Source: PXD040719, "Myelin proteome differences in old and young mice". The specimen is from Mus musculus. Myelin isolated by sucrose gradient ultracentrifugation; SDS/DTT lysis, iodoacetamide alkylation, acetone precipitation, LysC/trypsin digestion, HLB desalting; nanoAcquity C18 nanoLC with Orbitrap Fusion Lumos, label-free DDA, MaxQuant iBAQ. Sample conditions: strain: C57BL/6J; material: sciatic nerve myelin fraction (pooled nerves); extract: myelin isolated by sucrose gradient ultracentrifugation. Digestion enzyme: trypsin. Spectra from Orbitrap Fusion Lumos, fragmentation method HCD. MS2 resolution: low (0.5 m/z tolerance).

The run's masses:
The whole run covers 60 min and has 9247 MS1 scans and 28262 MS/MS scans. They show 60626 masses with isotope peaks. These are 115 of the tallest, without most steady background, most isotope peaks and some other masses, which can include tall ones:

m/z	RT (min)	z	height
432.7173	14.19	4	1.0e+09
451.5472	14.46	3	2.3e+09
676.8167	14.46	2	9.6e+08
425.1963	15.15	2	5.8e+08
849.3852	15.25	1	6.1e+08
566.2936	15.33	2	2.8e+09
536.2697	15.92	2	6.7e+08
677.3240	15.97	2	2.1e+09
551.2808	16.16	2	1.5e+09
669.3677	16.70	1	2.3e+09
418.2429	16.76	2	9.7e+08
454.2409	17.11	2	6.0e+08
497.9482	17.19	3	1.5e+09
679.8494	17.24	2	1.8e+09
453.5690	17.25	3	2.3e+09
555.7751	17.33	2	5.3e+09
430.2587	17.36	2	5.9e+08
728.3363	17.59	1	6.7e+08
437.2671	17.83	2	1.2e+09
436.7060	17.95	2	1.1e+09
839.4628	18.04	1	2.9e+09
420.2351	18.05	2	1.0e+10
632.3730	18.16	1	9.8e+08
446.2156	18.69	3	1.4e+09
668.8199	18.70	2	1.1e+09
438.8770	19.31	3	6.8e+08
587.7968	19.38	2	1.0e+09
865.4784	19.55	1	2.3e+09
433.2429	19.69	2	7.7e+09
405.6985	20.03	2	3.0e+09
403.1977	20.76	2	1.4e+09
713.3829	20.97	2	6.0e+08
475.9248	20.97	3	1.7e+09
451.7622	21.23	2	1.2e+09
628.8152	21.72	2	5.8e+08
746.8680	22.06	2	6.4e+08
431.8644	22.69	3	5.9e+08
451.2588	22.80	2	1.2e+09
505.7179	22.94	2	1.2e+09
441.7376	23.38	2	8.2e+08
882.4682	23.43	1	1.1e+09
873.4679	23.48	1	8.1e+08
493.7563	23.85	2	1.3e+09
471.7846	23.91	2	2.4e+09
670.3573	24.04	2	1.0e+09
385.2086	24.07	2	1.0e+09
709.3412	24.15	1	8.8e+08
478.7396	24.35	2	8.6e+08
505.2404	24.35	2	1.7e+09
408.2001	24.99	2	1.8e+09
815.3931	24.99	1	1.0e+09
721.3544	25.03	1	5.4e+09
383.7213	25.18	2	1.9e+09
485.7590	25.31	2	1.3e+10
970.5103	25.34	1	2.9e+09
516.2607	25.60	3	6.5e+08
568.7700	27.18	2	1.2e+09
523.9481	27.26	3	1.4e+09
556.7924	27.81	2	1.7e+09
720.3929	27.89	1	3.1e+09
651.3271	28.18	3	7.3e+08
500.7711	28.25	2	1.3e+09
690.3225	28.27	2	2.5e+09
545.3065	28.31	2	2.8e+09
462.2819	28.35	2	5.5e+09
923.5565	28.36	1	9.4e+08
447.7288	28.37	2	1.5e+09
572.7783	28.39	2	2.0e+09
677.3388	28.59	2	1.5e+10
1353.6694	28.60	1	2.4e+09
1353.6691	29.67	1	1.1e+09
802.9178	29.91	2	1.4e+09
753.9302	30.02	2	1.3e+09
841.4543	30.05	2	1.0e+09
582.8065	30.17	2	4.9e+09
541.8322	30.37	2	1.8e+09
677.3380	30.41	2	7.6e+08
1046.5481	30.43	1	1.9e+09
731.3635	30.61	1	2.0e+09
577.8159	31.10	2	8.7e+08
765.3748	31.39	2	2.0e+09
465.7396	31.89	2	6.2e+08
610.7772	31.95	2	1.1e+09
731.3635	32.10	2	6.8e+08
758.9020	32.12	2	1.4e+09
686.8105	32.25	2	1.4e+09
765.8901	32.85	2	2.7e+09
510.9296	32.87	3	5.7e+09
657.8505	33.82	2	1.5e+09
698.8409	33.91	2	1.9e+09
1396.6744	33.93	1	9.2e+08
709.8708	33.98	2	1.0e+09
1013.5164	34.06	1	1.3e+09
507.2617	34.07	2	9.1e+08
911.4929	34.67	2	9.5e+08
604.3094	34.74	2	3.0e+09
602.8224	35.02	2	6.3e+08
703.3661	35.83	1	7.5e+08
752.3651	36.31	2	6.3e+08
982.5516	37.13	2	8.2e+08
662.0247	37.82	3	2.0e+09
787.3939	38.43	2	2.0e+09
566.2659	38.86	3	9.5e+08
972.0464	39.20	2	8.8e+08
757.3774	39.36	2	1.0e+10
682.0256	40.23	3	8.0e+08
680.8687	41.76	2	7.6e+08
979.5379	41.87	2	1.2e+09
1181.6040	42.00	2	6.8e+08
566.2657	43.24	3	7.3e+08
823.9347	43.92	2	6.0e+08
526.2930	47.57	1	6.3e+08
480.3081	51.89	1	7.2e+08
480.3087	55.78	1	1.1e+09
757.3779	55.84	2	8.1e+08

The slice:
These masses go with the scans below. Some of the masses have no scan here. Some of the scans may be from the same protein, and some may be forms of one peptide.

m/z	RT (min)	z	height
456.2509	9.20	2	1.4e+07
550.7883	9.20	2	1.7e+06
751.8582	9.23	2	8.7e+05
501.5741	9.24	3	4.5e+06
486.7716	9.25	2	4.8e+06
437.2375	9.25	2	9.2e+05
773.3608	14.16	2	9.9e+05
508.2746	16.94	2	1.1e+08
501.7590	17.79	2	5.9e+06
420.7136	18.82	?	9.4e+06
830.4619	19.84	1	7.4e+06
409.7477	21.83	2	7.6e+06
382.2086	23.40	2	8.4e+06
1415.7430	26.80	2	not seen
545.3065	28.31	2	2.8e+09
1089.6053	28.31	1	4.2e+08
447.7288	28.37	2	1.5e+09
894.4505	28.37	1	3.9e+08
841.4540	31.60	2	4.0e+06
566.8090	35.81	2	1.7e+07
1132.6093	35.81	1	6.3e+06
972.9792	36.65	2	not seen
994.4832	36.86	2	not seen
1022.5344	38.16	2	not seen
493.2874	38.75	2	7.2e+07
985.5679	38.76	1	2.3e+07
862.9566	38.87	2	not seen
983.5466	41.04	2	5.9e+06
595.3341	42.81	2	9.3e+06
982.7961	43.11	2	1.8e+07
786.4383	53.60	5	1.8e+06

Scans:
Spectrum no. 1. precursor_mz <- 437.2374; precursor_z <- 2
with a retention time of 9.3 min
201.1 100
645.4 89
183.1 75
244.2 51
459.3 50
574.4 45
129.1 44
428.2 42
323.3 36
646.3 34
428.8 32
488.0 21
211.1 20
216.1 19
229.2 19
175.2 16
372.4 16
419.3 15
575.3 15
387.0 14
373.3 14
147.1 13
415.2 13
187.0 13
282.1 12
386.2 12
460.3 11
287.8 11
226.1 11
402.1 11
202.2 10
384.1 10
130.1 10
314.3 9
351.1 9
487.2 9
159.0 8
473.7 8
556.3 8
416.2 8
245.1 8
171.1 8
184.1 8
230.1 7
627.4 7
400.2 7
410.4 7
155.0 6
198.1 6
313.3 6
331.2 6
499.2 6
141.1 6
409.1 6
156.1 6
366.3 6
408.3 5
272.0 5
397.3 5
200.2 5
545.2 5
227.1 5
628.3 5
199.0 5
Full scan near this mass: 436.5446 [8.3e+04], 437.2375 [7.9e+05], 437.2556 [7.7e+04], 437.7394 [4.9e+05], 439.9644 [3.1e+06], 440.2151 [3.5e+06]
Interpretation: EVADSKPK
Chance of being right: 99%
Assignments:
| m/z | ion |
|---|---|
| 201.1 | a2 |
| 645.4 | y6 |
| 244.2 | y2 |
| 459.3 | y4 |
| 574.4 | y5 |
| 129.1 | y1-H2O |
| 428.2 | p-H2O^2 |
| 323.3 | y6^2 |
| 646.3 | y6 M+1 |
| 211.1 | b2-H2O |
| 229.2 | b2 |
| 372.4 | y3 |
| 575.3 | y5 M+1 |
| 147.1 | y1 |
| 415.2 | b4 |
| 460.3 | y4 M+1 |
| 287.8 | y5^2 |
| 226.1 | y2-H2O |
| 556.3 | y5-H2O |
| 627.4 | y6-H2O |

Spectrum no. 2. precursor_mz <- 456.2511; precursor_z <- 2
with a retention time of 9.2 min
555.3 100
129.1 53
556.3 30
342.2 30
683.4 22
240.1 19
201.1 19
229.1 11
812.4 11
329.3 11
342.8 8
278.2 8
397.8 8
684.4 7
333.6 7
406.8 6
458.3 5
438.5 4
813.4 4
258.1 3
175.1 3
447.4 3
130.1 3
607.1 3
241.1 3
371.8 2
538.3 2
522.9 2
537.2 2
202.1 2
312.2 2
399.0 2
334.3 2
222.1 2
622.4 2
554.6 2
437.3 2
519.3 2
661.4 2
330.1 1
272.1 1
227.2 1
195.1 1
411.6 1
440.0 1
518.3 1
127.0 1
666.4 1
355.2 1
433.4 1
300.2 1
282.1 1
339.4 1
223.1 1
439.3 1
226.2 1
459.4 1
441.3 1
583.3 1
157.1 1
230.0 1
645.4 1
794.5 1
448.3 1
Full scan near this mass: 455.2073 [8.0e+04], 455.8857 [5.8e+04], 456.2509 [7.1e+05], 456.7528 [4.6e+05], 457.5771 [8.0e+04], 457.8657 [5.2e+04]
Interpretation: VEKPEGPR
Chance of being right: 99%
Assignments:
| m/z | ion |
|---|---|
| 555.3 | y5 |
| 556.3 | y5 M+1 |
| 342.2 | y6^2 |
| 683.4 | y6 |
| 201.1 | a2 |
| 229.1 | b2 |
| 812.4 | y7 |
| 329.3 | y3 or a3 |
| 278.2 | y5^2 |
| 397.8 | y7-H2O^2 |
| 684.4 | y6 M+1 |
| 406.8 | y7^2 |
| 458.3 | y4 |
| 813.4 | y7 M+1 |
| 175.1 | y1 |
| 447.4 | p-H2O^2 |
| 538.3 | y5-NH3 |
| 459.4 | y4 M+1 |

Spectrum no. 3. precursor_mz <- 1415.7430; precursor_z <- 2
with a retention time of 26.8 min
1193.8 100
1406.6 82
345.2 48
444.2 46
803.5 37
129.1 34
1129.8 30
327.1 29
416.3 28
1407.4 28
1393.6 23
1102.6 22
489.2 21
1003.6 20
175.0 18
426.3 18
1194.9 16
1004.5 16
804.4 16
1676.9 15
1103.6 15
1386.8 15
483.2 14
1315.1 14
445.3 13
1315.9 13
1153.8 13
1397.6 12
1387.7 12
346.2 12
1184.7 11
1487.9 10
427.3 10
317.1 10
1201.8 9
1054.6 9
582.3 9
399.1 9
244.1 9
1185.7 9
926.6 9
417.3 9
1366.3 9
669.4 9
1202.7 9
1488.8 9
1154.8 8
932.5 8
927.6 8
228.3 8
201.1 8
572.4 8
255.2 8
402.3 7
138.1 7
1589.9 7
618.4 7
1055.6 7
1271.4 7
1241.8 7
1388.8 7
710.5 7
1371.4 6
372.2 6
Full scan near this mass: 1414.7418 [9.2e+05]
Interpretation: VTSGVKPSGLQVSTTGQ[Deamidated]VVAEGQESVQR selected as M+1
Chance of being right: 45%
Could also be: VTSGVKPSGLQVSTTGQVVAEGQESVQR selected as M+2 (30%); VTSGVKPSGLQVSTTGQVVAEGQ[Deamidated]ESVQR selected as M+1 (10%)
Assignments, taking the likeliest candidate:
| m/z | ion |
|---|---|
| 1193.8 | y23^2 |
| 1406.6 | p-H2O^2 |
| 345.2 | b4 |
| 444.2 | b5 |
| 803.5 | y7 |
| 1129.8 | y22^2 |
| 327.1 | b4-H2O |
| 416.3 | a5 |
| 1102.6 | y10 |
| 489.2 | y4 |
| 1003.6 | y9 |
| 175.0 | y1 |
| 426.3 | b5-H2O |
| 1004.5 | y9 M+1 |
| 804.4 | y7 M+1 |
| 1676.9 | y16 |
| 1103.6 | y10 M+1 |
| 1315.1 | y26^2 |
| 445.3 | b5 M+1 |
| 1153.8 | b12 |
| 1184.7 | y11-NH3 or y23-H2O^2 |
| 317.1 | a4 |
| 1201.8 | y11 |
| 1054.6 | b11 |
| 926.6 | b10 |
| 669.4 | b7 |
| 1202.7 | y11 M+1 |
| 1154.8 | b12 M+1 |
| 932.5 | y8 |
| 201.1 | b2 |
| 572.4 | b6 |
| 402.3 | y3 |
| 1589.9 | y15 |
| 618.4 | y5 |
| 1055.6 | b11 M+1 |

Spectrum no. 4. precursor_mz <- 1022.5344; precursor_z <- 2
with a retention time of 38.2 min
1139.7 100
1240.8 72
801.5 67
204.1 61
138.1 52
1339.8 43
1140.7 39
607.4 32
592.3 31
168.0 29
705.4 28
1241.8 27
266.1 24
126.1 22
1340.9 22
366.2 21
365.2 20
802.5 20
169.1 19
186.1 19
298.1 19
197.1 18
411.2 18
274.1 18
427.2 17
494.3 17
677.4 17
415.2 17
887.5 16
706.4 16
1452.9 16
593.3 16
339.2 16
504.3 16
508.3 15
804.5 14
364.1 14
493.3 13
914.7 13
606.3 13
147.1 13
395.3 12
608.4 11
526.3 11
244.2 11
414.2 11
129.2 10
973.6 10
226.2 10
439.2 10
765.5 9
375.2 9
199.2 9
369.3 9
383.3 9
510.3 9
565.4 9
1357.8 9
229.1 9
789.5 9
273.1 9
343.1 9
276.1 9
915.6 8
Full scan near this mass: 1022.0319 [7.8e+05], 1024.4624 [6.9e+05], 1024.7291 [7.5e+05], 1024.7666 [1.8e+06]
Interpretation: VPS[Phospho]VEIVTPQLPTVEVEK
Chance of being right: 98%
Assignments:
| m/z | ion |
|---|---|
| 1139.7 | y10 |
| 1240.8 | y11 |
| 801.5 | y7 |
| 1339.8 | y12 |
| 1140.7 | y10 M+1 |
| 607.4 | b6-H3PO4 |
| 592.3 | b5 |
| 705.4 | b6 |
| 1241.8 | y11 M+1 |
| 1340.9 | y12 M+1 |
| 802.5 | y7 M+1 |
| 197.1 | b2 |
| 494.3 | b5-H3PO4 |
| 677.4 | a6 |
| 887.5 | b8-H2O |
| 1452.9 | y13 |
| 593.3 | b5 M+1 |
| 504.3 | y4 |
| 804.5 | b7 |
| 364.1 | b3 |
| 914.7 | y8 |
| 147.1 | y1 |
| 608.4 | b6-H3PO4 M+1 |
| 129.2 | y1-H2O |
| 375.2 | y3 |
| 276.1 | y2 |
| 915.6 | y8 M+1 |

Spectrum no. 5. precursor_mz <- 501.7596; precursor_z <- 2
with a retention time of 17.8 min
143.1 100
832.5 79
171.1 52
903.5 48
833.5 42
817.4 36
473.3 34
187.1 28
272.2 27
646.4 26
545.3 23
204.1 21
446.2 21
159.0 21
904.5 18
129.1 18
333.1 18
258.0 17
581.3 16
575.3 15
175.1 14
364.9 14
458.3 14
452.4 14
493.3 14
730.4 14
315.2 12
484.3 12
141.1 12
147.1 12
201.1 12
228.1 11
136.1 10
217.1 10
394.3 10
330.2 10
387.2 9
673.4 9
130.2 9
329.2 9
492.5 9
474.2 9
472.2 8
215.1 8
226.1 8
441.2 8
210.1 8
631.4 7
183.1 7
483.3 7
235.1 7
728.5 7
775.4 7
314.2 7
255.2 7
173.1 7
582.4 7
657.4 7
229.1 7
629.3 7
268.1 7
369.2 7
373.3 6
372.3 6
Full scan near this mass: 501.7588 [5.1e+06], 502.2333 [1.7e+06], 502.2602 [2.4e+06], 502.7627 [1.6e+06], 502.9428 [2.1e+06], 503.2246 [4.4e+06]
Interpretation: VAGEAELEGK
Chance of being right: 99%
Assignments:
| m/z | ion |
|---|---|
| 143.1 | a2 |
| 832.5 | y8 |
| 171.1 | b2 |
| 903.5 | y9 |
| 833.5 | y8 M+1 |
| 187.1 | y2-NH3 |
| 646.4 | y6 |
| 204.1 | y2 |
| 446.2 | y4 |
| 904.5 | y9 M+1 |
| 129.1 | y1-H2O |
| 333.1 | y3 |
| 575.3 | y5 |
| 452.4 | y9^2 |
| 315.2 | y3-H2O |
| 147.1 | y1 |
| 228.1 | b3 |
| 329.2 | a4 |
| 210.1 | b3-H2O |
| 775.4 | y7 |
| 629.3 | y6-NH3 |

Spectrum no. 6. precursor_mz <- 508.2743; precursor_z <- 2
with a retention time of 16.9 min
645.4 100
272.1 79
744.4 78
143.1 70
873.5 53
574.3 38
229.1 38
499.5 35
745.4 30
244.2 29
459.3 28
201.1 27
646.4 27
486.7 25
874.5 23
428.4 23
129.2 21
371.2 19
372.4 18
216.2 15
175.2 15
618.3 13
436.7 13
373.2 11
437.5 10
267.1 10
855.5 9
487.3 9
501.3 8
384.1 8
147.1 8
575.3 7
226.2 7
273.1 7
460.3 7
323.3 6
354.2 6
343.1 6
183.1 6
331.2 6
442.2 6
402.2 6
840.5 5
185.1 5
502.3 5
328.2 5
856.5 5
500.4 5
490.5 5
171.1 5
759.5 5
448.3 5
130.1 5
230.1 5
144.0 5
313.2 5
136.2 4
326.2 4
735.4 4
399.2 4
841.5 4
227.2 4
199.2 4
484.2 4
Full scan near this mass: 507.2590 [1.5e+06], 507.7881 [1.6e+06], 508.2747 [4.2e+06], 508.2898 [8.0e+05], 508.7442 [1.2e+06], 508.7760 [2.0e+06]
Against scan 1, this peptide measures about 142.07 Da heavier. The peaks in common include scan 1's y1, y4, y5, y6 and y6^2. Shifted by that mass: that scan's b2 to 371.2 (b3 here).
Interpretation: [Carbamyl]-VEVADSKPK
Chance of being right: 85%
Assignments:
| m/z | ion |
|---|---|
| 645.4 | y6 |
| 272.1 | b2 |
| 744.4 | y7 |
| 143.1 | b1 |
| 873.5 | y8 |
| 574.3 | y5 |
| 499.5 | p-H2O^2 |
| 745.4 | y7 M+1 |
| 244.2 | y2 or a2 |
| 459.3 | y4 |
| 646.4 | y6 M+1 |
| 874.5 | y8 M+1 |
| 428.4 | y8-H2O^2 |
| 129.2 | y1-H2O |
| 371.2 | b3 |
| 855.5 | y8-H2O |
| 147.1 | y1 |
| 575.3 | y5 M+1 |
| 226.2 | y2-H2O |
| 460.3 | y4 M+1 |
| 323.3 | y6^2 |
| 442.2 | b4 |

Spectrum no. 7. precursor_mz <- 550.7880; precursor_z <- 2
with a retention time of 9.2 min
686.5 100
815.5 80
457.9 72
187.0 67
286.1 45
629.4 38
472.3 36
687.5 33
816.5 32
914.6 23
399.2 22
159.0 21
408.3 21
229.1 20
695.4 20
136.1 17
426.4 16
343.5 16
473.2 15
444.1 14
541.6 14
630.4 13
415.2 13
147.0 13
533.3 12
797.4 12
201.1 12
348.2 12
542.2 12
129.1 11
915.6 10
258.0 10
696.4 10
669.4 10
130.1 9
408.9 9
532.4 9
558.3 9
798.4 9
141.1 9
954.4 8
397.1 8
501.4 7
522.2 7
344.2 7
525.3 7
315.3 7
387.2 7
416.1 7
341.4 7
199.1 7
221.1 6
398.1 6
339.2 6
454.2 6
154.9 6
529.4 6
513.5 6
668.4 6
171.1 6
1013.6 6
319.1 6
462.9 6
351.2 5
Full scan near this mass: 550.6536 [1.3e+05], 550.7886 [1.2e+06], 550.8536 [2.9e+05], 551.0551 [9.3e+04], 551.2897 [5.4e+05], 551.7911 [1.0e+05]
Interpretation: GEVEGPGRATK
Chance of being right: 99%
Assignments:
| m/z | ion |
|---|---|
| 686.5 | y7 |
| 815.5 | y8 |
| 457.9 | y9^2 |
| 187.0 | b2 |
| 286.1 | b3 |
| 629.4 | y6 |
| 472.3 | b5 |
| 687.5 | y7 M+1 |
| 816.5 | y8 M+1 |
| 914.6 | y9 |
| 159.0 | a2 |
| 408.3 | y8^2 |
| 473.2 | b5 M+1 |
| 541.6 | p-H2O^2 |
| 630.4 | y6 M+1 |
| 415.2 | b4 |
| 147.0 | y1 |
| 797.4 | y8-H2O |
| 129.1 | y1-H2O |
| 915.6 | y9 M+1 |
| 258.0 | a3 |
| 669.4 | y7-NH3 |
| 532.4 | y5 |
| 954.4 | b10 |
| 397.1 | b4-H2O |
| 522.2 | y10^2 |
| 315.3 | y6^2 |
| 387.2 | a4 |
| 454.2 | b5-H2O |
| 668.4 | y7-H2O |
| 319.1 | y3 |

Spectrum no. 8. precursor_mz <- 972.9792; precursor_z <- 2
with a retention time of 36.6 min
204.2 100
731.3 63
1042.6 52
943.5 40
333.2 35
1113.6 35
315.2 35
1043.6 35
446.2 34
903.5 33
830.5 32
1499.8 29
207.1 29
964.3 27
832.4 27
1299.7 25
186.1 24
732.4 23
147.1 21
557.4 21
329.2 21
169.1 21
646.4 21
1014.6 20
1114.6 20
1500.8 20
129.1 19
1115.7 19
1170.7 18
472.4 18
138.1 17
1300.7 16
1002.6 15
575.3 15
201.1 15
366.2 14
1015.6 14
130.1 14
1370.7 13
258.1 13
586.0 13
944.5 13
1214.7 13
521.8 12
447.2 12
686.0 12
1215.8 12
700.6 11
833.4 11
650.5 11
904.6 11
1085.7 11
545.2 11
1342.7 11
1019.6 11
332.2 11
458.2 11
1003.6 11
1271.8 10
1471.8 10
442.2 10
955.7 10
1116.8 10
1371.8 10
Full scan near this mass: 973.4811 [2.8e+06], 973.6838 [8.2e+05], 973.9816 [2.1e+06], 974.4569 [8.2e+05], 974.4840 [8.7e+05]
Against scan 5, the neutral mass is about 942.44 Da heavier. The peaks in common include scan 5's y1, y2, y3, y4, y5, y6, y8 and y9. Shifted by that mass: that scan's b2 to 1113.6 (b11 here), b3 to 1170.7 (b12 here).
Interpretation: GRDSEADVLVAGEAELEGK
Chance of being right: 99%
Assignments:
| m/z | ion |
|---|---|
| 204.2 | y2 |
| 731.3 | b7 |
| 1042.6 | b10 |
| 943.5 | b9 |
| 333.2 | y3 |
| 1113.6 | b11 |
| 1043.6 | b10 M+1 |
| 446.2 | y4 |
| 903.5 | y9 |
| 830.5 | b8 |
| 1499.8 | b15 |
| 832.4 | y8 |
| 1299.7 | b13 |
| 186.1 | a2 or y2-H2O |
| 732.4 | b7 M+1 |
| 147.1 | y1 |
| 557.4 | b11^2 or y5-H2O |
| 329.2 | b3 |
| 646.4 | y6 |
| 1014.6 | a10 |
| 1114.6 | b11 M+1 |
| 1500.8 | b15 M+1 |
| 129.1 | y1-H2O |
| 1115.7 | y11 |
| 1170.7 | b12 |
| 472.4 | b9^2 |
| 1300.7 | b13 M+1 |
| 1002.6 | y10 |
| 575.3 | y5 |
| 1370.7 | b14 |
| 586.0 | b12^2 |
| 944.5 | b9 M+1 |
| 1214.7 | y12 |
| 521.8 | b10^2 |
| 447.2 | y4 M+1 |
| 686.0 | b14^2 |
| 1215.8 | y12 M+1 |
| 833.4 | y8 M+1 |
| 650.5 | b13^2 |
| 904.6 | y9 M+1 |
| 545.2 | b5 |
| 1342.7 | a14 |
| 1003.6 | y10 M+1 |
| 1116.8 | y11 M+1 |
| 1371.8 | b14 M+1 |

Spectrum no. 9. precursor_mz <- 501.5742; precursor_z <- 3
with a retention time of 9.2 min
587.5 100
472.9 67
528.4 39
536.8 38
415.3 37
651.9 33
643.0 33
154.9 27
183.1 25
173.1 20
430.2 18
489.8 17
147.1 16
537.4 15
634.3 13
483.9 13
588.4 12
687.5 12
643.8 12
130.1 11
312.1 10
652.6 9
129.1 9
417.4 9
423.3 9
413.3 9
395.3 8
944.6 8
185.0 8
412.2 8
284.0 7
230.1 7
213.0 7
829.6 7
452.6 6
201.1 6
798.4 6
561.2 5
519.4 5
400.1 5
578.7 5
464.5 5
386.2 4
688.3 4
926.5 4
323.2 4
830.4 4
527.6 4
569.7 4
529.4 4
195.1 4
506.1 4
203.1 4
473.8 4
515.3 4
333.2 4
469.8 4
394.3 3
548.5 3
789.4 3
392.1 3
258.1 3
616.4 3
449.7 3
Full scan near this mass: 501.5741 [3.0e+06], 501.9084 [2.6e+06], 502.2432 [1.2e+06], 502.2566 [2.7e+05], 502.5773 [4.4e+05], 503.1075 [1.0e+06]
Interpretation: EAETQDGRVSPGEK
Chance of being right: 99%
Assignments:
| m/z | ion |
|---|---|
| 587.5 | y11^2 |
| 472.9 | y9^2 |
| 536.8 | y10^2 |
| 415.3 | y8^2 |
| 651.9 | y12^2 |
| 643.0 | y12-H2O^2 |
| 183.1 | b2-H2O |
| 173.1 | a2 |
| 430.2 | y4 |
| 147.1 | y1 |
| 687.5 | y13^2 |
| 130.1 | y1-NH3 |
| 312.1 | b3-H2O |
| 129.1 | y1-H2O |
| 413.3 | y4-NH3 or b4-H2O |
| 944.6 | y9 |
| 412.2 | y4-H2O |
| 829.6 | y8 |
| 201.1 | b2 |
| 830.4 | y8 M+1 |
| 333.2 | y3 |
| 616.4 | y6 |

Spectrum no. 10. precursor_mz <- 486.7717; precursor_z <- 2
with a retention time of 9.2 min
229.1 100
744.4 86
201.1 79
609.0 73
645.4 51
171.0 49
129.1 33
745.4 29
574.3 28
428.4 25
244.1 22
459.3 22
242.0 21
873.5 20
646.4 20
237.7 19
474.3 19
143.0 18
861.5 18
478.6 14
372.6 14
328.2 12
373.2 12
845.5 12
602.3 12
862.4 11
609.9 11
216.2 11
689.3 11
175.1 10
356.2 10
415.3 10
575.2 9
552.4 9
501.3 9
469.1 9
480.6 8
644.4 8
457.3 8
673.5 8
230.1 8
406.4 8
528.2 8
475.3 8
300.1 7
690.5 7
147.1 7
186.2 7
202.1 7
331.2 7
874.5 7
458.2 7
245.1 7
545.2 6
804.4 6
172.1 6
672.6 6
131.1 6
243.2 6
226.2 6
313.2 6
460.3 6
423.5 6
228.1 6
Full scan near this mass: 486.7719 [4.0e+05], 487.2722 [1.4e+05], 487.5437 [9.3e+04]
Compared with scan 6, the neutral mass is about 43.01 Da lighter. Shared peaks include scan 6's y1, y4, y5, y6, y7 and y8. Moved by the same mass: scan 6's b2 to 229.1, b3 to 328.2.
Interpretation: VEVADSKPK
Chance of being right: 99%
Assignments:
| m/z | ion |
|---|---|
| 229.1 | b2 |
| 744.4 | y7 |
| 201.1 | a2 |
| 645.4 | y6 |
| 129.1 | y1-H2O |
| 745.4 | y7 M+1 |
| 574.3 | y5 |
| 244.1 | y2 |
| 459.3 | y4 |
| 873.5 | y8 |
| 646.4 | y6 M+1 |
| 328.2 | b3 |
| 575.2 | y5 M+1 |
| 300.1 | a3 |
| 147.1 | y1 |
| 874.5 | y8 M+1 |
| 226.2 | y2-H2O |
| 460.3 | y4 M+1 |

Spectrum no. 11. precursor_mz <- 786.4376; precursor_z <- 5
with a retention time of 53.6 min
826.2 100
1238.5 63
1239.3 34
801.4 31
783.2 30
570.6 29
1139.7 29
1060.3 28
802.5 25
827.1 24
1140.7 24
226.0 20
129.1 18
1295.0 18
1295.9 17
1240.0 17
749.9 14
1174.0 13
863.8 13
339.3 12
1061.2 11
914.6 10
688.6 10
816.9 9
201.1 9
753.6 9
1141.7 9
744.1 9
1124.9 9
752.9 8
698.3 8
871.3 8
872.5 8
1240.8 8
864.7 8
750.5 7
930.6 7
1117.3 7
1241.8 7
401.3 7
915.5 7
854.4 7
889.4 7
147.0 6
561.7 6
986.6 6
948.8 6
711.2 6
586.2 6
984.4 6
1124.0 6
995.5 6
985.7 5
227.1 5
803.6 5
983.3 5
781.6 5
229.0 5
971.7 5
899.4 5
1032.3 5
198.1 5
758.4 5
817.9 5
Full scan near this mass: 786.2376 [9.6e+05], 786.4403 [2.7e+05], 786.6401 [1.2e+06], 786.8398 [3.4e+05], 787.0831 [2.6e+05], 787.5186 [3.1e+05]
Interpretation: VEKPEGPRVAVGVGEVGFRVPSVEIVTPQLPTVEVEK selected as M+1
Chance of being right: 90%
Assignments:
| m/z | ion |
|---|---|
| 826.2 | b24^3 |
| 1238.5 | b24^2 |
| 801.4 | y7 |
| 570.6 | y10^2 |
| 1139.7 | y10 |
| 1140.7 | y10 M+1 |
| 129.1 | y1-H2O |
| 1295.0 | b25^2 |
| 749.9 | b22^3 |
| 1174.0 | b23^2 |
| 863.8 | b25^3 |
| 339.3 | b3-H2O |
| 914.6 | y8 |
| 688.6 | b14^2 or b20^3 |
| 201.1 | a2 |
| 752.9 | b15^2 |
| 401.3 | y7^2 |
| 915.5 | y8 M+1 |
| 147.0 | y1 |
| 229.0 | b2 |
| 1032.3 | b20^2 |

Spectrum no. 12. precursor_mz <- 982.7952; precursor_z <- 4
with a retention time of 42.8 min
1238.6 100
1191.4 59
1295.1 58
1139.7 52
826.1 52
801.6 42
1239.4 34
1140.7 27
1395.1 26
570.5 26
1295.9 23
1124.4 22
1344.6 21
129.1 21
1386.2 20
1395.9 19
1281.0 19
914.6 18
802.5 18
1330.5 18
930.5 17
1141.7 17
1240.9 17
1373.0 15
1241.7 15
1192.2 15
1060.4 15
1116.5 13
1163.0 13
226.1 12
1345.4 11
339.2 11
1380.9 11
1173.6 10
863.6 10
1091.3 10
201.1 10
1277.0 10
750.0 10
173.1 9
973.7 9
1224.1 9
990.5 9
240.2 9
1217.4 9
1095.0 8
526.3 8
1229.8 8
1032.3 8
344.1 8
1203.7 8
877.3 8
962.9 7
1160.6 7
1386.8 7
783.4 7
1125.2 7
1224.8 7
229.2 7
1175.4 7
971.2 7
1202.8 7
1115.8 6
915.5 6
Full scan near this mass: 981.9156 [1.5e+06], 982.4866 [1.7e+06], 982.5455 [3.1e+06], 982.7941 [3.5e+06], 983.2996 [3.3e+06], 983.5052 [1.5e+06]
Interpretation: VEKPEGPRVAVGVGEVGFRVPSVEIVTPQLPTVEVEK selected as M+1
Chance of being right: 98%
Assignments:
| m/z | ion |
|---|---|
| 1238.6 | b24^2 |
| 1191.4 | y34^3 |
| 1295.1 | b25^2 |
| 1139.7 | y10 |
| 826.1 | b24^3 |
| 801.6 | y7 |
| 1140.7 | y10 M+1 |
| 1395.1 | b27^2 |
| 570.5 | y10^2 |
| 1124.4 | b22^2 |
| 1344.6 | b26^2 |
| 129.1 | y1-H2O |
| 1386.2 | b27-H2O^2 or b27-NH3^2 |
| 914.6 | y8 |
| 802.5 | y7 M+1 |
| 930.5 | b27^3 |
| 1240.9 | y11 |
| 1241.7 | y11 M+1 |
| 1163.0 | y21^2 |
| 339.2 | b3-H2O |
| 1173.6 | b23^2 |
| 863.6 | b25^3 |
| 201.1 | a2 |
| 1277.0 | y23^2 or y36^3 |
| 750.0 | b22^3 |
| 1032.3 | b20^2 |
| 962.9 | b28^3 |
| 783.4 | y7-H2O |
| 229.2 | b2 |
| 1202.8 | b12-NH3 |
| 915.5 | y8 M+1 |

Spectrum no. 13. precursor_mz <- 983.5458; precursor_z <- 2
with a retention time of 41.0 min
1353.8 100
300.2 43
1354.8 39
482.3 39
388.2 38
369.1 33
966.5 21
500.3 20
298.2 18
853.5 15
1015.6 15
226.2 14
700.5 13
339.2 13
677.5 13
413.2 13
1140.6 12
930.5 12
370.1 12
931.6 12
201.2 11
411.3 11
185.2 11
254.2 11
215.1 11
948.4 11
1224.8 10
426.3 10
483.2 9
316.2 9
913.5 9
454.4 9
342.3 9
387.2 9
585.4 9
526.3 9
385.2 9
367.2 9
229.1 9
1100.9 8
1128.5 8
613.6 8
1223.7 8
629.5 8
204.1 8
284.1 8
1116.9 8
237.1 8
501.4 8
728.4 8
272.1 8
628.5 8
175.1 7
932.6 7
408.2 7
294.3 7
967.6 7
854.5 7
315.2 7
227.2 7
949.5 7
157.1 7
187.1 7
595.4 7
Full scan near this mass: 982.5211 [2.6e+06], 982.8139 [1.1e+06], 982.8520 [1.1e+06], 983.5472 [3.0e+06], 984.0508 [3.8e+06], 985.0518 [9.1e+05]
Interpretation: ALDLSIPQLSLDAQLPSGK
Chance of being right: 99%
Assignments:
| m/z | ion |
|---|---|
| 1353.8 | y13 |
| 300.2 | b3 |
| 1354.8 | y13 M+1 |
| 482.3 | b5-H2O |
| 388.2 | y4 |
| 500.3 | b5 |
| 1015.6 | y10 |
| 700.5 | y7 |
| 677.5 | y13^2 |
| 413.2 | b4 |
| 185.2 | b2 |
| 483.2 | b5-H2O M+1 |
| 585.4 | a6 |
| 385.2 | a4 |
| 1128.5 | y11 |
| 629.5 | y6 |
| 204.1 | y2 |
| 501.4 | y5 |
| 272.1 | a3 |
| 157.1 | a2 |
| 187.1 | y2-NH3 |
| 595.4 | b6-H2O |

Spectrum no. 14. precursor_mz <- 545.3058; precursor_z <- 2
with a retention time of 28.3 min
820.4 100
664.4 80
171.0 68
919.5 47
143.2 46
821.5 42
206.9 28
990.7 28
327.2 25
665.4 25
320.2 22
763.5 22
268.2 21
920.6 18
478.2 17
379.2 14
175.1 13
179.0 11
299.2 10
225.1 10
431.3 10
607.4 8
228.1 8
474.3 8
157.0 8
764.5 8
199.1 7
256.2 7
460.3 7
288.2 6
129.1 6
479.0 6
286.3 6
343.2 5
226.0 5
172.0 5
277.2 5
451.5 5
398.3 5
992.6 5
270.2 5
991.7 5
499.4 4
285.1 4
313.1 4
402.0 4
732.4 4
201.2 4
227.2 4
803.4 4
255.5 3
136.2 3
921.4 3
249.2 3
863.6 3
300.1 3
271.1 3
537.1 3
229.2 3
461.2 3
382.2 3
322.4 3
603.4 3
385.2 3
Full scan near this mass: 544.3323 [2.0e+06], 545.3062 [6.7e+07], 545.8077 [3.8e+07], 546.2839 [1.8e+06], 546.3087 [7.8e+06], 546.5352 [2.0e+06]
Interpretation: VAVGVGEVGFR
Chance of being right: 99%
Assignments:
| m/z | ion |
|---|---|
| 820.4 | y8 |
| 664.4 | y6 |
| 171.0 | b2 |
| 919.5 | y9 |
| 143.2 | a2 |
| 821.5 | y8 M+1 |
| 990.7 | y10 |
| 327.2 | b4 |
| 665.4 | y6 M+1 |
| 763.5 | y7 |
| 920.6 | y9 M+1 |
| 478.2 | y4 |
| 379.2 | y3 |
| 175.1 | y1 |
| 299.2 | a4 |
| 607.4 | y5 |
| 764.5 | y7 M+1 |
| 479.0 | y4 M+1 |
| 398.3 | a5 |
| 270.2 | b3 |
| 991.7 | y10 M+1 |
| 803.4 | y8-NH3 |

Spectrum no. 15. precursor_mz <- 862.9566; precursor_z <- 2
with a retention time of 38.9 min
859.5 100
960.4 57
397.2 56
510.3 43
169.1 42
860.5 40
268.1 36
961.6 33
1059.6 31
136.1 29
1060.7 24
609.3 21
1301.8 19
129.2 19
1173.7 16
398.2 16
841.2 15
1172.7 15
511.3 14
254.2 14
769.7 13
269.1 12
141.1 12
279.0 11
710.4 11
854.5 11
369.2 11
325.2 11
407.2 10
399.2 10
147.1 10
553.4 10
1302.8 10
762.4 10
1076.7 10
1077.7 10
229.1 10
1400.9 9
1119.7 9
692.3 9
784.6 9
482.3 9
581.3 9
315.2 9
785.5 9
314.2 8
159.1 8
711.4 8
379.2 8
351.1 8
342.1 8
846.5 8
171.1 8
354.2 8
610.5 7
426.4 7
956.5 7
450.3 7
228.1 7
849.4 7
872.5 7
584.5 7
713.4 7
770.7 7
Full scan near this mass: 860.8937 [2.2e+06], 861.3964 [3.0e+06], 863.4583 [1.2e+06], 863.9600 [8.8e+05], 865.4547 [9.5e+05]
Interpretation: [Carbamyl]-IPAVELVTPGAQETEK
Chance of being right: 55%
Assignments:
| m/z | ion |
|---|---|
| 859.5 | y8 |
| 960.4 | y9 |
| 860.5 | y8 M+1 |
| 961.6 | y9 M+1 |
| 1059.6 | y10 |
| 1060.7 | y10 M+1 |
| 1301.8 | y12 |
| 129.2 | a1 or y1-H2O |
| 1172.7 | y11 |
| 254.2 | b2 |
| 325.2 | b3 |
| 147.1 | y1 |
| 553.4 | b5 |
| 1302.8 | y12 M+1 |
| 762.4 | y7 |
| 1400.9 | y13 |

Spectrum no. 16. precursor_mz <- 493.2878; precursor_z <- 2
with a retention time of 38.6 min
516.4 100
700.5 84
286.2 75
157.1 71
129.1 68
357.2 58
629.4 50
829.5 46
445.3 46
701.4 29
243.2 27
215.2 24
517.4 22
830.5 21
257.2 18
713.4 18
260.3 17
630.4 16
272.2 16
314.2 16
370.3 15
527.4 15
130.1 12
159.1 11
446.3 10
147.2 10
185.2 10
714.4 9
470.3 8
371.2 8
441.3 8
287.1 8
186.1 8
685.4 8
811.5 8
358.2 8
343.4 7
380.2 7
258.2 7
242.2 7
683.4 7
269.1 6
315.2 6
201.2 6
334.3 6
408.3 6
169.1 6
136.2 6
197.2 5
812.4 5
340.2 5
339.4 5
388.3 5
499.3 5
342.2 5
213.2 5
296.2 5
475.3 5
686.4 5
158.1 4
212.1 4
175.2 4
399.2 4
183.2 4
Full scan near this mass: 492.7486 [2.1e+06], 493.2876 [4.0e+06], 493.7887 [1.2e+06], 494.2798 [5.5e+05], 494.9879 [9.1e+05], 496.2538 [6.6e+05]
Interpretation: [Carbamyl]-LEAIAGQLK
Chance of being right: 90%
Assignments:
| m/z | ion |
|---|---|
| 516.4 | y5 |
| 700.5 | y7 |
| 286.2 | b2 |
| 157.1 | b1 |
| 129.1 | a1 |
| 357.2 | b3 |
| 629.4 | y6 |
| 829.5 | y8 |
| 445.3 | y4 |
| 701.4 | y7 M+1 |
| 243.2 | y2-NH3 |
| 517.4 | y5 M+1 |
| 830.5 | y8 M+1 |
| 260.3 | y2 |
| 630.4 | y6 M+1 |
| 370.3 | y3-H2O |
| 446.3 | y4 M+1 |
| 147.2 | y1 |
| 470.3 | b4 |
| 358.2 | b3 M+1 |
| 242.2 | y2-H2O |
| 683.4 | y7-NH3 |
| 388.3 | y3 |
| 499.3 | y5-NH3 |

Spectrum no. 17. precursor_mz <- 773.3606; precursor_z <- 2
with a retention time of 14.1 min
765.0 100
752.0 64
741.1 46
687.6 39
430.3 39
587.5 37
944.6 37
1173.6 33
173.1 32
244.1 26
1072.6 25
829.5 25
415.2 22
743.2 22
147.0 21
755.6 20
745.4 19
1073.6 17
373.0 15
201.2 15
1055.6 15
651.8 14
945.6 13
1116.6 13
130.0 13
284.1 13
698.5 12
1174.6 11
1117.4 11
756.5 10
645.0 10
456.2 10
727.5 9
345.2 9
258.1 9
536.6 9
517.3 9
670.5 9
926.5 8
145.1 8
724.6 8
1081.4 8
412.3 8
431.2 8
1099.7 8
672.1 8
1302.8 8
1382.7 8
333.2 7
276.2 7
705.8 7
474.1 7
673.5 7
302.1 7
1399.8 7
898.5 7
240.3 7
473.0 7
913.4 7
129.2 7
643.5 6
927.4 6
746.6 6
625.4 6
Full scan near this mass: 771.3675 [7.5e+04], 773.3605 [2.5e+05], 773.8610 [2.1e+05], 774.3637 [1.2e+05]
Relative to scan 9, the neutral mass is about 43.01 Da heavier. Recurring here: that scan's y4, y8, y8^2, y9, y9^2, y11^2, y12^2 and y13^2. Moved by the same mass: scan 9's b2 to 244.1.
Interpretation: [Carbamyl]-EAETQDGRVSPGEK
Chance of being right: 90%
Assignments:
| m/z | ion |
|---|---|
| 687.6 | y13^2 |
| 430.3 | y4 |
| 587.5 | y11^2 |
| 944.6 | y9 |
| 1173.6 | y11 |
| 173.1 | b1 |
| 244.1 | b2 |
| 1072.6 | y10 |
| 829.5 | y8 |
| 415.2 | y8^2 |
| 147.0 | y1 |
| 1073.6 | y10 M+1 |
| 1055.6 | y10-NH3 |
| 651.8 | y12^2 |
| 945.6 | y9 M+1 |
| 1116.6 | b10 |
| 130.0 | y1-NH3 |
| 1174.6 | y11 M+1 |
| 1117.4 | b10 M+1 |
| 456.2 | b4-H2O |
| 345.2 | a3 |
| 258.1 | y2-H2O |
| 517.3 | y5 |
| 926.5 | y9-H2O |
| 145.1 | a1 |
| 412.3 | y4-H2O |
| 431.2 | y4 M+1 |
| 1302.8 | y12 |
| 1382.7 | b13-NH3 |
| 333.2 | y3 |
| 276.2 | y2 |
| 474.1 | b4 |
| 1399.8 | b13 |
| 473.0 | y9^2 |
| 913.4 | b8-NH3 |
| 129.2 | y1-H2O |

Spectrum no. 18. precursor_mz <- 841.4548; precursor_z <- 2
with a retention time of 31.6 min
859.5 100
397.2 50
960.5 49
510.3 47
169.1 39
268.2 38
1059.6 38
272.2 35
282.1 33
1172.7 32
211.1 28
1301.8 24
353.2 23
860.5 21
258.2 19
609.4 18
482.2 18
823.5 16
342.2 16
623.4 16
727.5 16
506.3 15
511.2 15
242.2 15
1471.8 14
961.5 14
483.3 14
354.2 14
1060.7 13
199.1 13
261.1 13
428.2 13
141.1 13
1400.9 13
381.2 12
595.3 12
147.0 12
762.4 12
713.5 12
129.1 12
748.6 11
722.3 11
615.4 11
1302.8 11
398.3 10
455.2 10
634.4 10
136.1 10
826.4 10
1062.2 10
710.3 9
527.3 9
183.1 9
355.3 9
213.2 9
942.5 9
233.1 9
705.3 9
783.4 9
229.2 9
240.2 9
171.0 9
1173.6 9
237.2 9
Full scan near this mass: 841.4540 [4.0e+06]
Interpretation: IPAVELVTPGAQETEK
Chance of being right: 99%
Assignments:
| m/z | ion |
|---|---|
| 859.5 | y8 |
| 960.5 | y9 |
| 510.3 | b5 |
| 1059.6 | y10 |
| 282.1 | b3 |
| 1172.7 | y11 |
| 211.1 | b2 |
| 1301.8 | y12 |
| 353.2 | a4 |
| 860.5 | y8 M+1 |
| 258.2 | y2-H2O |
| 482.2 | a5 |
| 823.5 | b8 |
| 623.4 | b6 |
| 506.3 | y4 |
| 511.2 | b5 M+1 |
| 1471.8 | y14 |
| 961.5 | y9 M+1 |
| 1060.7 | y10 M+1 |
| 1400.9 | y13 |
| 381.2 | b4 |
| 595.3 | a6 |
| 147.0 | y1 |
| 762.4 | y7 |
| 129.1 | y1-H2O |
| 722.3 | b7 |
| 1302.8 | y12 M+1 |
| 634.4 | y5 |
| 183.1 | a2 |
| 705.3 | y6 |
| 1173.6 | y11 M+1 |

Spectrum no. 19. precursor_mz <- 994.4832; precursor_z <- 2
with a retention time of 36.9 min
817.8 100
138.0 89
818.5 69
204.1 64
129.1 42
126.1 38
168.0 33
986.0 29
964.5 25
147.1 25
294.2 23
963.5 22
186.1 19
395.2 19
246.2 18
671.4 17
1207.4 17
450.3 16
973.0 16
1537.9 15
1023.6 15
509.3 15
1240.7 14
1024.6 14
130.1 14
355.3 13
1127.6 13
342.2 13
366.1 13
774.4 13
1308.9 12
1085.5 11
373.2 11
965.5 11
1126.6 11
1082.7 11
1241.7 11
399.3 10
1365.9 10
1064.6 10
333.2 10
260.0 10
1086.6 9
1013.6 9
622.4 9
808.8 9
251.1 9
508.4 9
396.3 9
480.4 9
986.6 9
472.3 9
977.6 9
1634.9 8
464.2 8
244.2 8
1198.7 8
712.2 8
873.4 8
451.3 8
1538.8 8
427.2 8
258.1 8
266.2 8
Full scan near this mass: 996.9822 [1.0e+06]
Interpretation: unassigned

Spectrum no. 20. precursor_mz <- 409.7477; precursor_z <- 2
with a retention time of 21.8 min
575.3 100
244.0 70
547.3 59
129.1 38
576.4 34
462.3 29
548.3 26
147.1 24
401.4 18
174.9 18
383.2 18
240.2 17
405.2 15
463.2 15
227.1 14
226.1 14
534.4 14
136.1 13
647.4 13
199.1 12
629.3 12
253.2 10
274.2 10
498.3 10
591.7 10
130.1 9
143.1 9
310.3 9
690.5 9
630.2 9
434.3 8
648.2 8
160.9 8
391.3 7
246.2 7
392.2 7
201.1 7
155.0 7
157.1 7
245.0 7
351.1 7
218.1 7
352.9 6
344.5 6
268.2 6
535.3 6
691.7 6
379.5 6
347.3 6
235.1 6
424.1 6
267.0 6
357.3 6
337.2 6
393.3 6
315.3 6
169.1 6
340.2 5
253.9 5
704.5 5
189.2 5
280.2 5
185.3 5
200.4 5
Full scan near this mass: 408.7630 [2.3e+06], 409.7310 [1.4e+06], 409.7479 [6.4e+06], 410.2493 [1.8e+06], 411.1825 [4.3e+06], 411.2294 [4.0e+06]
Interpretation: SRFALPK
Chance of being right: 95%
Assignments:
| m/z | ion |
|---|---|
| 575.3 | y5 |
| 244.0 | y2 or b2 |
| 547.3 | a5 |
| 129.1 | y1-H2O |
| 576.4 | y5 M+1 |
| 462.3 | b4 |
| 147.1 | y1 |
| 227.1 | b2-NH3 or y2-NH3 |
| 226.1 | y2-H2O or b2-H2O |
| 357.3 | y3 |
| 340.2 | y3-NH3 |

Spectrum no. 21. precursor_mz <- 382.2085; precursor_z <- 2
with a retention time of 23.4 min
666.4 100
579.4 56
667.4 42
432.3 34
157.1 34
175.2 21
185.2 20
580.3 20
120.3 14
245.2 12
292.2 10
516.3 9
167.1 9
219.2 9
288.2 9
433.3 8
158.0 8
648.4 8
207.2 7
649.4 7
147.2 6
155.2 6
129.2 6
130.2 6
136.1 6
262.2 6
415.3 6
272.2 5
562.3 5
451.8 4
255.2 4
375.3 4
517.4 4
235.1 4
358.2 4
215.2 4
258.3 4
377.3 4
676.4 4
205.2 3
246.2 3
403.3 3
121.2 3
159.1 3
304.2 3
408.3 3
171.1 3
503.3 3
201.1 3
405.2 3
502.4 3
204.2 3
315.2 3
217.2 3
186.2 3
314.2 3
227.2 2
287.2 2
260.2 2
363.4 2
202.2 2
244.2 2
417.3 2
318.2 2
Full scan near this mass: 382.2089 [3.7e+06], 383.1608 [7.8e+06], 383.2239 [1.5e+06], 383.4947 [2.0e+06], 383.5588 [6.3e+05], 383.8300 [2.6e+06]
Interpretation: PSFGLSR
Chance of being right: 99%
Assignments:
| m/z | ion |
|---|---|
| 666.4 | y6 |
| 579.4 | y5 |
| 667.4 | y6 M+1 |
| 432.3 | y4 |
| 157.1 | a2 |
| 175.2 | y1 |
| 185.2 | b2 |
| 580.3 | y5 M+1 |
| 120.3 | immonium F |
| 245.2 | y2-NH3 |
| 167.1 | b2-H2O |
| 433.3 | y4 M+1 |
| 648.4 | y6-H2O |
| 262.2 | y2 |
| 415.3 | y4-NH3 |
| 562.3 | y5-NH3 |
| 375.3 | y3 |
| 358.2 | y3-NH3 |
| 304.2 | a3 |
| 502.4 | b5 |
| 314.2 | b3-H2O |
| 244.2 | y2-H2O |

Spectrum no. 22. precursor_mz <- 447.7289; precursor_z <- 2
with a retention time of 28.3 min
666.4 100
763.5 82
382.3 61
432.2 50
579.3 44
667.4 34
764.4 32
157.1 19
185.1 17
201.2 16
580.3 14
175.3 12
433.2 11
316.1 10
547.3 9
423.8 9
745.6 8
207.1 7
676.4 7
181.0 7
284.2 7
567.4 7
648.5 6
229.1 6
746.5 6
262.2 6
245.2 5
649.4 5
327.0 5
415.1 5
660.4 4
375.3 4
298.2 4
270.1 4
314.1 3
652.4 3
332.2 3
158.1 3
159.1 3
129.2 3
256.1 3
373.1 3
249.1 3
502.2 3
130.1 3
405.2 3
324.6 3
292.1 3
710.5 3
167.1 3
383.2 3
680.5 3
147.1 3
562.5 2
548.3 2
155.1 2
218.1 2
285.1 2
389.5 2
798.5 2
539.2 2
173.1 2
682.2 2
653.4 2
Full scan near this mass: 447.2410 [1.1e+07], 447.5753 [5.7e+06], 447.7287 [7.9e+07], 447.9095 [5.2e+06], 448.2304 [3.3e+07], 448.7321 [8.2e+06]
Compared with scan 21, the neutral mass is about 131.04 Da heavier. Recurring here: that scan's y1, y2, y3, y4, y5 and y6. Moved by the same mass: that scan's b2 to 316.1 (b3 here).
Interpretation: MPSFGLSR
Chance of being right: 99%
Assignments:
| m/z | ion |
|---|---|
| 666.4 | y6 |
| 763.5 | y7 |
| 382.3 | y7^2 |
| 432.2 | y4 |
| 579.3 | y5 |
| 667.4 | y6 M+1 |
| 764.4 | y7 M+1 |
| 157.1 | y1-H2O |
| 201.2 | a2 |
| 580.3 | y5 M+1 |
| 175.3 | y1 |
| 433.2 | y4 M+1 |
| 316.1 | b3 |
| 229.1 | b2 |
| 262.2 | y2 |
| 375.3 | y3 |
| 298.2 | b3-H2O |
| 502.2 | b5-H2O |

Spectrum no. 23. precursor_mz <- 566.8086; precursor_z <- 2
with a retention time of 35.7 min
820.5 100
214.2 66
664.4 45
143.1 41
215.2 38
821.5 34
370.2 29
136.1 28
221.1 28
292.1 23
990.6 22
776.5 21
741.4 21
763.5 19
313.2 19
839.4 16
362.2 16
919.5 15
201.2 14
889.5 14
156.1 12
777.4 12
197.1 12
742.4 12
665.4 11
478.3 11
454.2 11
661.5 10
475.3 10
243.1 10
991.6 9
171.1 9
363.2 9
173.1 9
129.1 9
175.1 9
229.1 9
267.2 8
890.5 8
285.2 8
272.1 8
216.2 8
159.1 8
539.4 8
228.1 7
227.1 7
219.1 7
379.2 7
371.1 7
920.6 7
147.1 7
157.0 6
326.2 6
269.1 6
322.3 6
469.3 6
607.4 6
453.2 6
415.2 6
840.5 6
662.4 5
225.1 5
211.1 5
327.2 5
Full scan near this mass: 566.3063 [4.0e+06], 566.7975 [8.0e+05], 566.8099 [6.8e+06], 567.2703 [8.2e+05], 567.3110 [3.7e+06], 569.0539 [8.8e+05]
Relative to scan 14, this peptide measures about 43.01 Da heavier. Shared peaks include scan 14's y3, y4, y5, y6, y7, y8, y9 and y10. Moved by the same mass: scan 14's b2 to 214.2, b3 to 313.2, b4 to 370.2.
Interpretation: [Carbamyl]-VAVGVGEVGFR
Chance of being right: 90%
Assignments:
| m/z | ion |
|---|---|
| 820.5 | y8 |
| 214.2 | b2 |
| 664.4 | y6 |
| 143.1 | b1 |
| 821.5 | y8 M+1 |
| 370.2 | b4 |
| 990.6 | y10 |
| 763.5 | y7 |
| 313.2 | b3 |
| 362.2 | y3-NH3 |
| 919.5 | y9 |
| 665.4 | y6 M+1 |
| 478.3 | y4 |
| 991.6 | y10 M+1 |
| 175.1 | y1 |
| 285.2 | a3 |
| 379.2 | y3 |
| 371.1 | b4 M+1 |
| 920.6 | y9 M+1 |
| 322.3 | y2 |
| 469.3 | b5 |
| 607.4 | y5 |

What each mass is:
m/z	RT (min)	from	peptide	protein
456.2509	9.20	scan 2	VEKPEGPR	Prx
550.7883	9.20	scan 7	GEVEGPGRATK	Prx
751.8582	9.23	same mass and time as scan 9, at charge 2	EAETQDGRVSPGEK	Prx
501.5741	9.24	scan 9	EAETQDGRVSPGEK	Prx
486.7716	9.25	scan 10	VEVADSKPK	Prx
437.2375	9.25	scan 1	EVADSKPK	Prx
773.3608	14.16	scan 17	[Carbamyl]-EAETQDGRVSPGEK	Prx
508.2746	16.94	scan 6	[Carbamyl]-VEVADSKPK	Prx
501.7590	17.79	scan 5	VAGEAELEGK	Prx
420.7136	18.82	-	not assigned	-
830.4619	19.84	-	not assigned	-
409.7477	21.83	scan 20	SRFALPK	Prx
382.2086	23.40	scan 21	PSFGLSR	Prx
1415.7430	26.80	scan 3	VTSGVKPSGLQVSTTGQ[Deamidated]VVAEGQESVQR selected as M+1 (uncertain)	Prx
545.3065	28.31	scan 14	VAVGVGEVGFR	Prx
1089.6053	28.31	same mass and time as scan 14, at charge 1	VAVGVGEVGFR	Prx
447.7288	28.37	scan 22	MPSFGLSR	Prx
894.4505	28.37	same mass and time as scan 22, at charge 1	MPSFGLSR	Prx
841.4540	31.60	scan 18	IPAVELVTPGAQETEK	Prx
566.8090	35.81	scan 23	[Carbamyl]-VAVGVGEVGFR	Prx
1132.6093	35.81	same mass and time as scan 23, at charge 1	[Carbamyl]-VAVGVGEVGFR	Prx
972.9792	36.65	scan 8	GRDSEADVLVAGEAELEGK	Prx
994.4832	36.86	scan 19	not assigned	-
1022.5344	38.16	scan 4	VPS[Phospho]VEIVTPQLPTVEVEK	Prx
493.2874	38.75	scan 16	[Carbamyl]-LEAIAGQLK	Prx
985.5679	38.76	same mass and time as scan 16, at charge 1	[Carbamyl]-LEAIAGQLK	Prx
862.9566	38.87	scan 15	[Carbamyl]-IPAVELVTPGAQETEK (uncertain)	Prx, if the peptide is right
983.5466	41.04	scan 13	ALDLSIPQLSLDAQLPSGK	Prx
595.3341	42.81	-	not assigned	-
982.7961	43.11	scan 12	VEKPEGPRVAVGVGEVGFRVPSVEIVTPQLPTVEVEK selected as M+1	Prx
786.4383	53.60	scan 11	VEKPEGPRVAVGVGEVGFRVPSVEIVTPQLPTVEVEK selected as M+1	Prx

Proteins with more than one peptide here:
- Scans 1, 2, 3, 4, 5, 6, 7, 8, 9, 10, 11, 12, 13, 14, 16, 17, 18, 20, 21, 22 and 23: 17 peptides of Periaxin (Prx, O55103). These scans cover residues 827-863, 894-904, 936-963, 965-971, 976-994, 1009-1016 and 1019-1085 of its 1391 residues. Scan 15 may belong here too.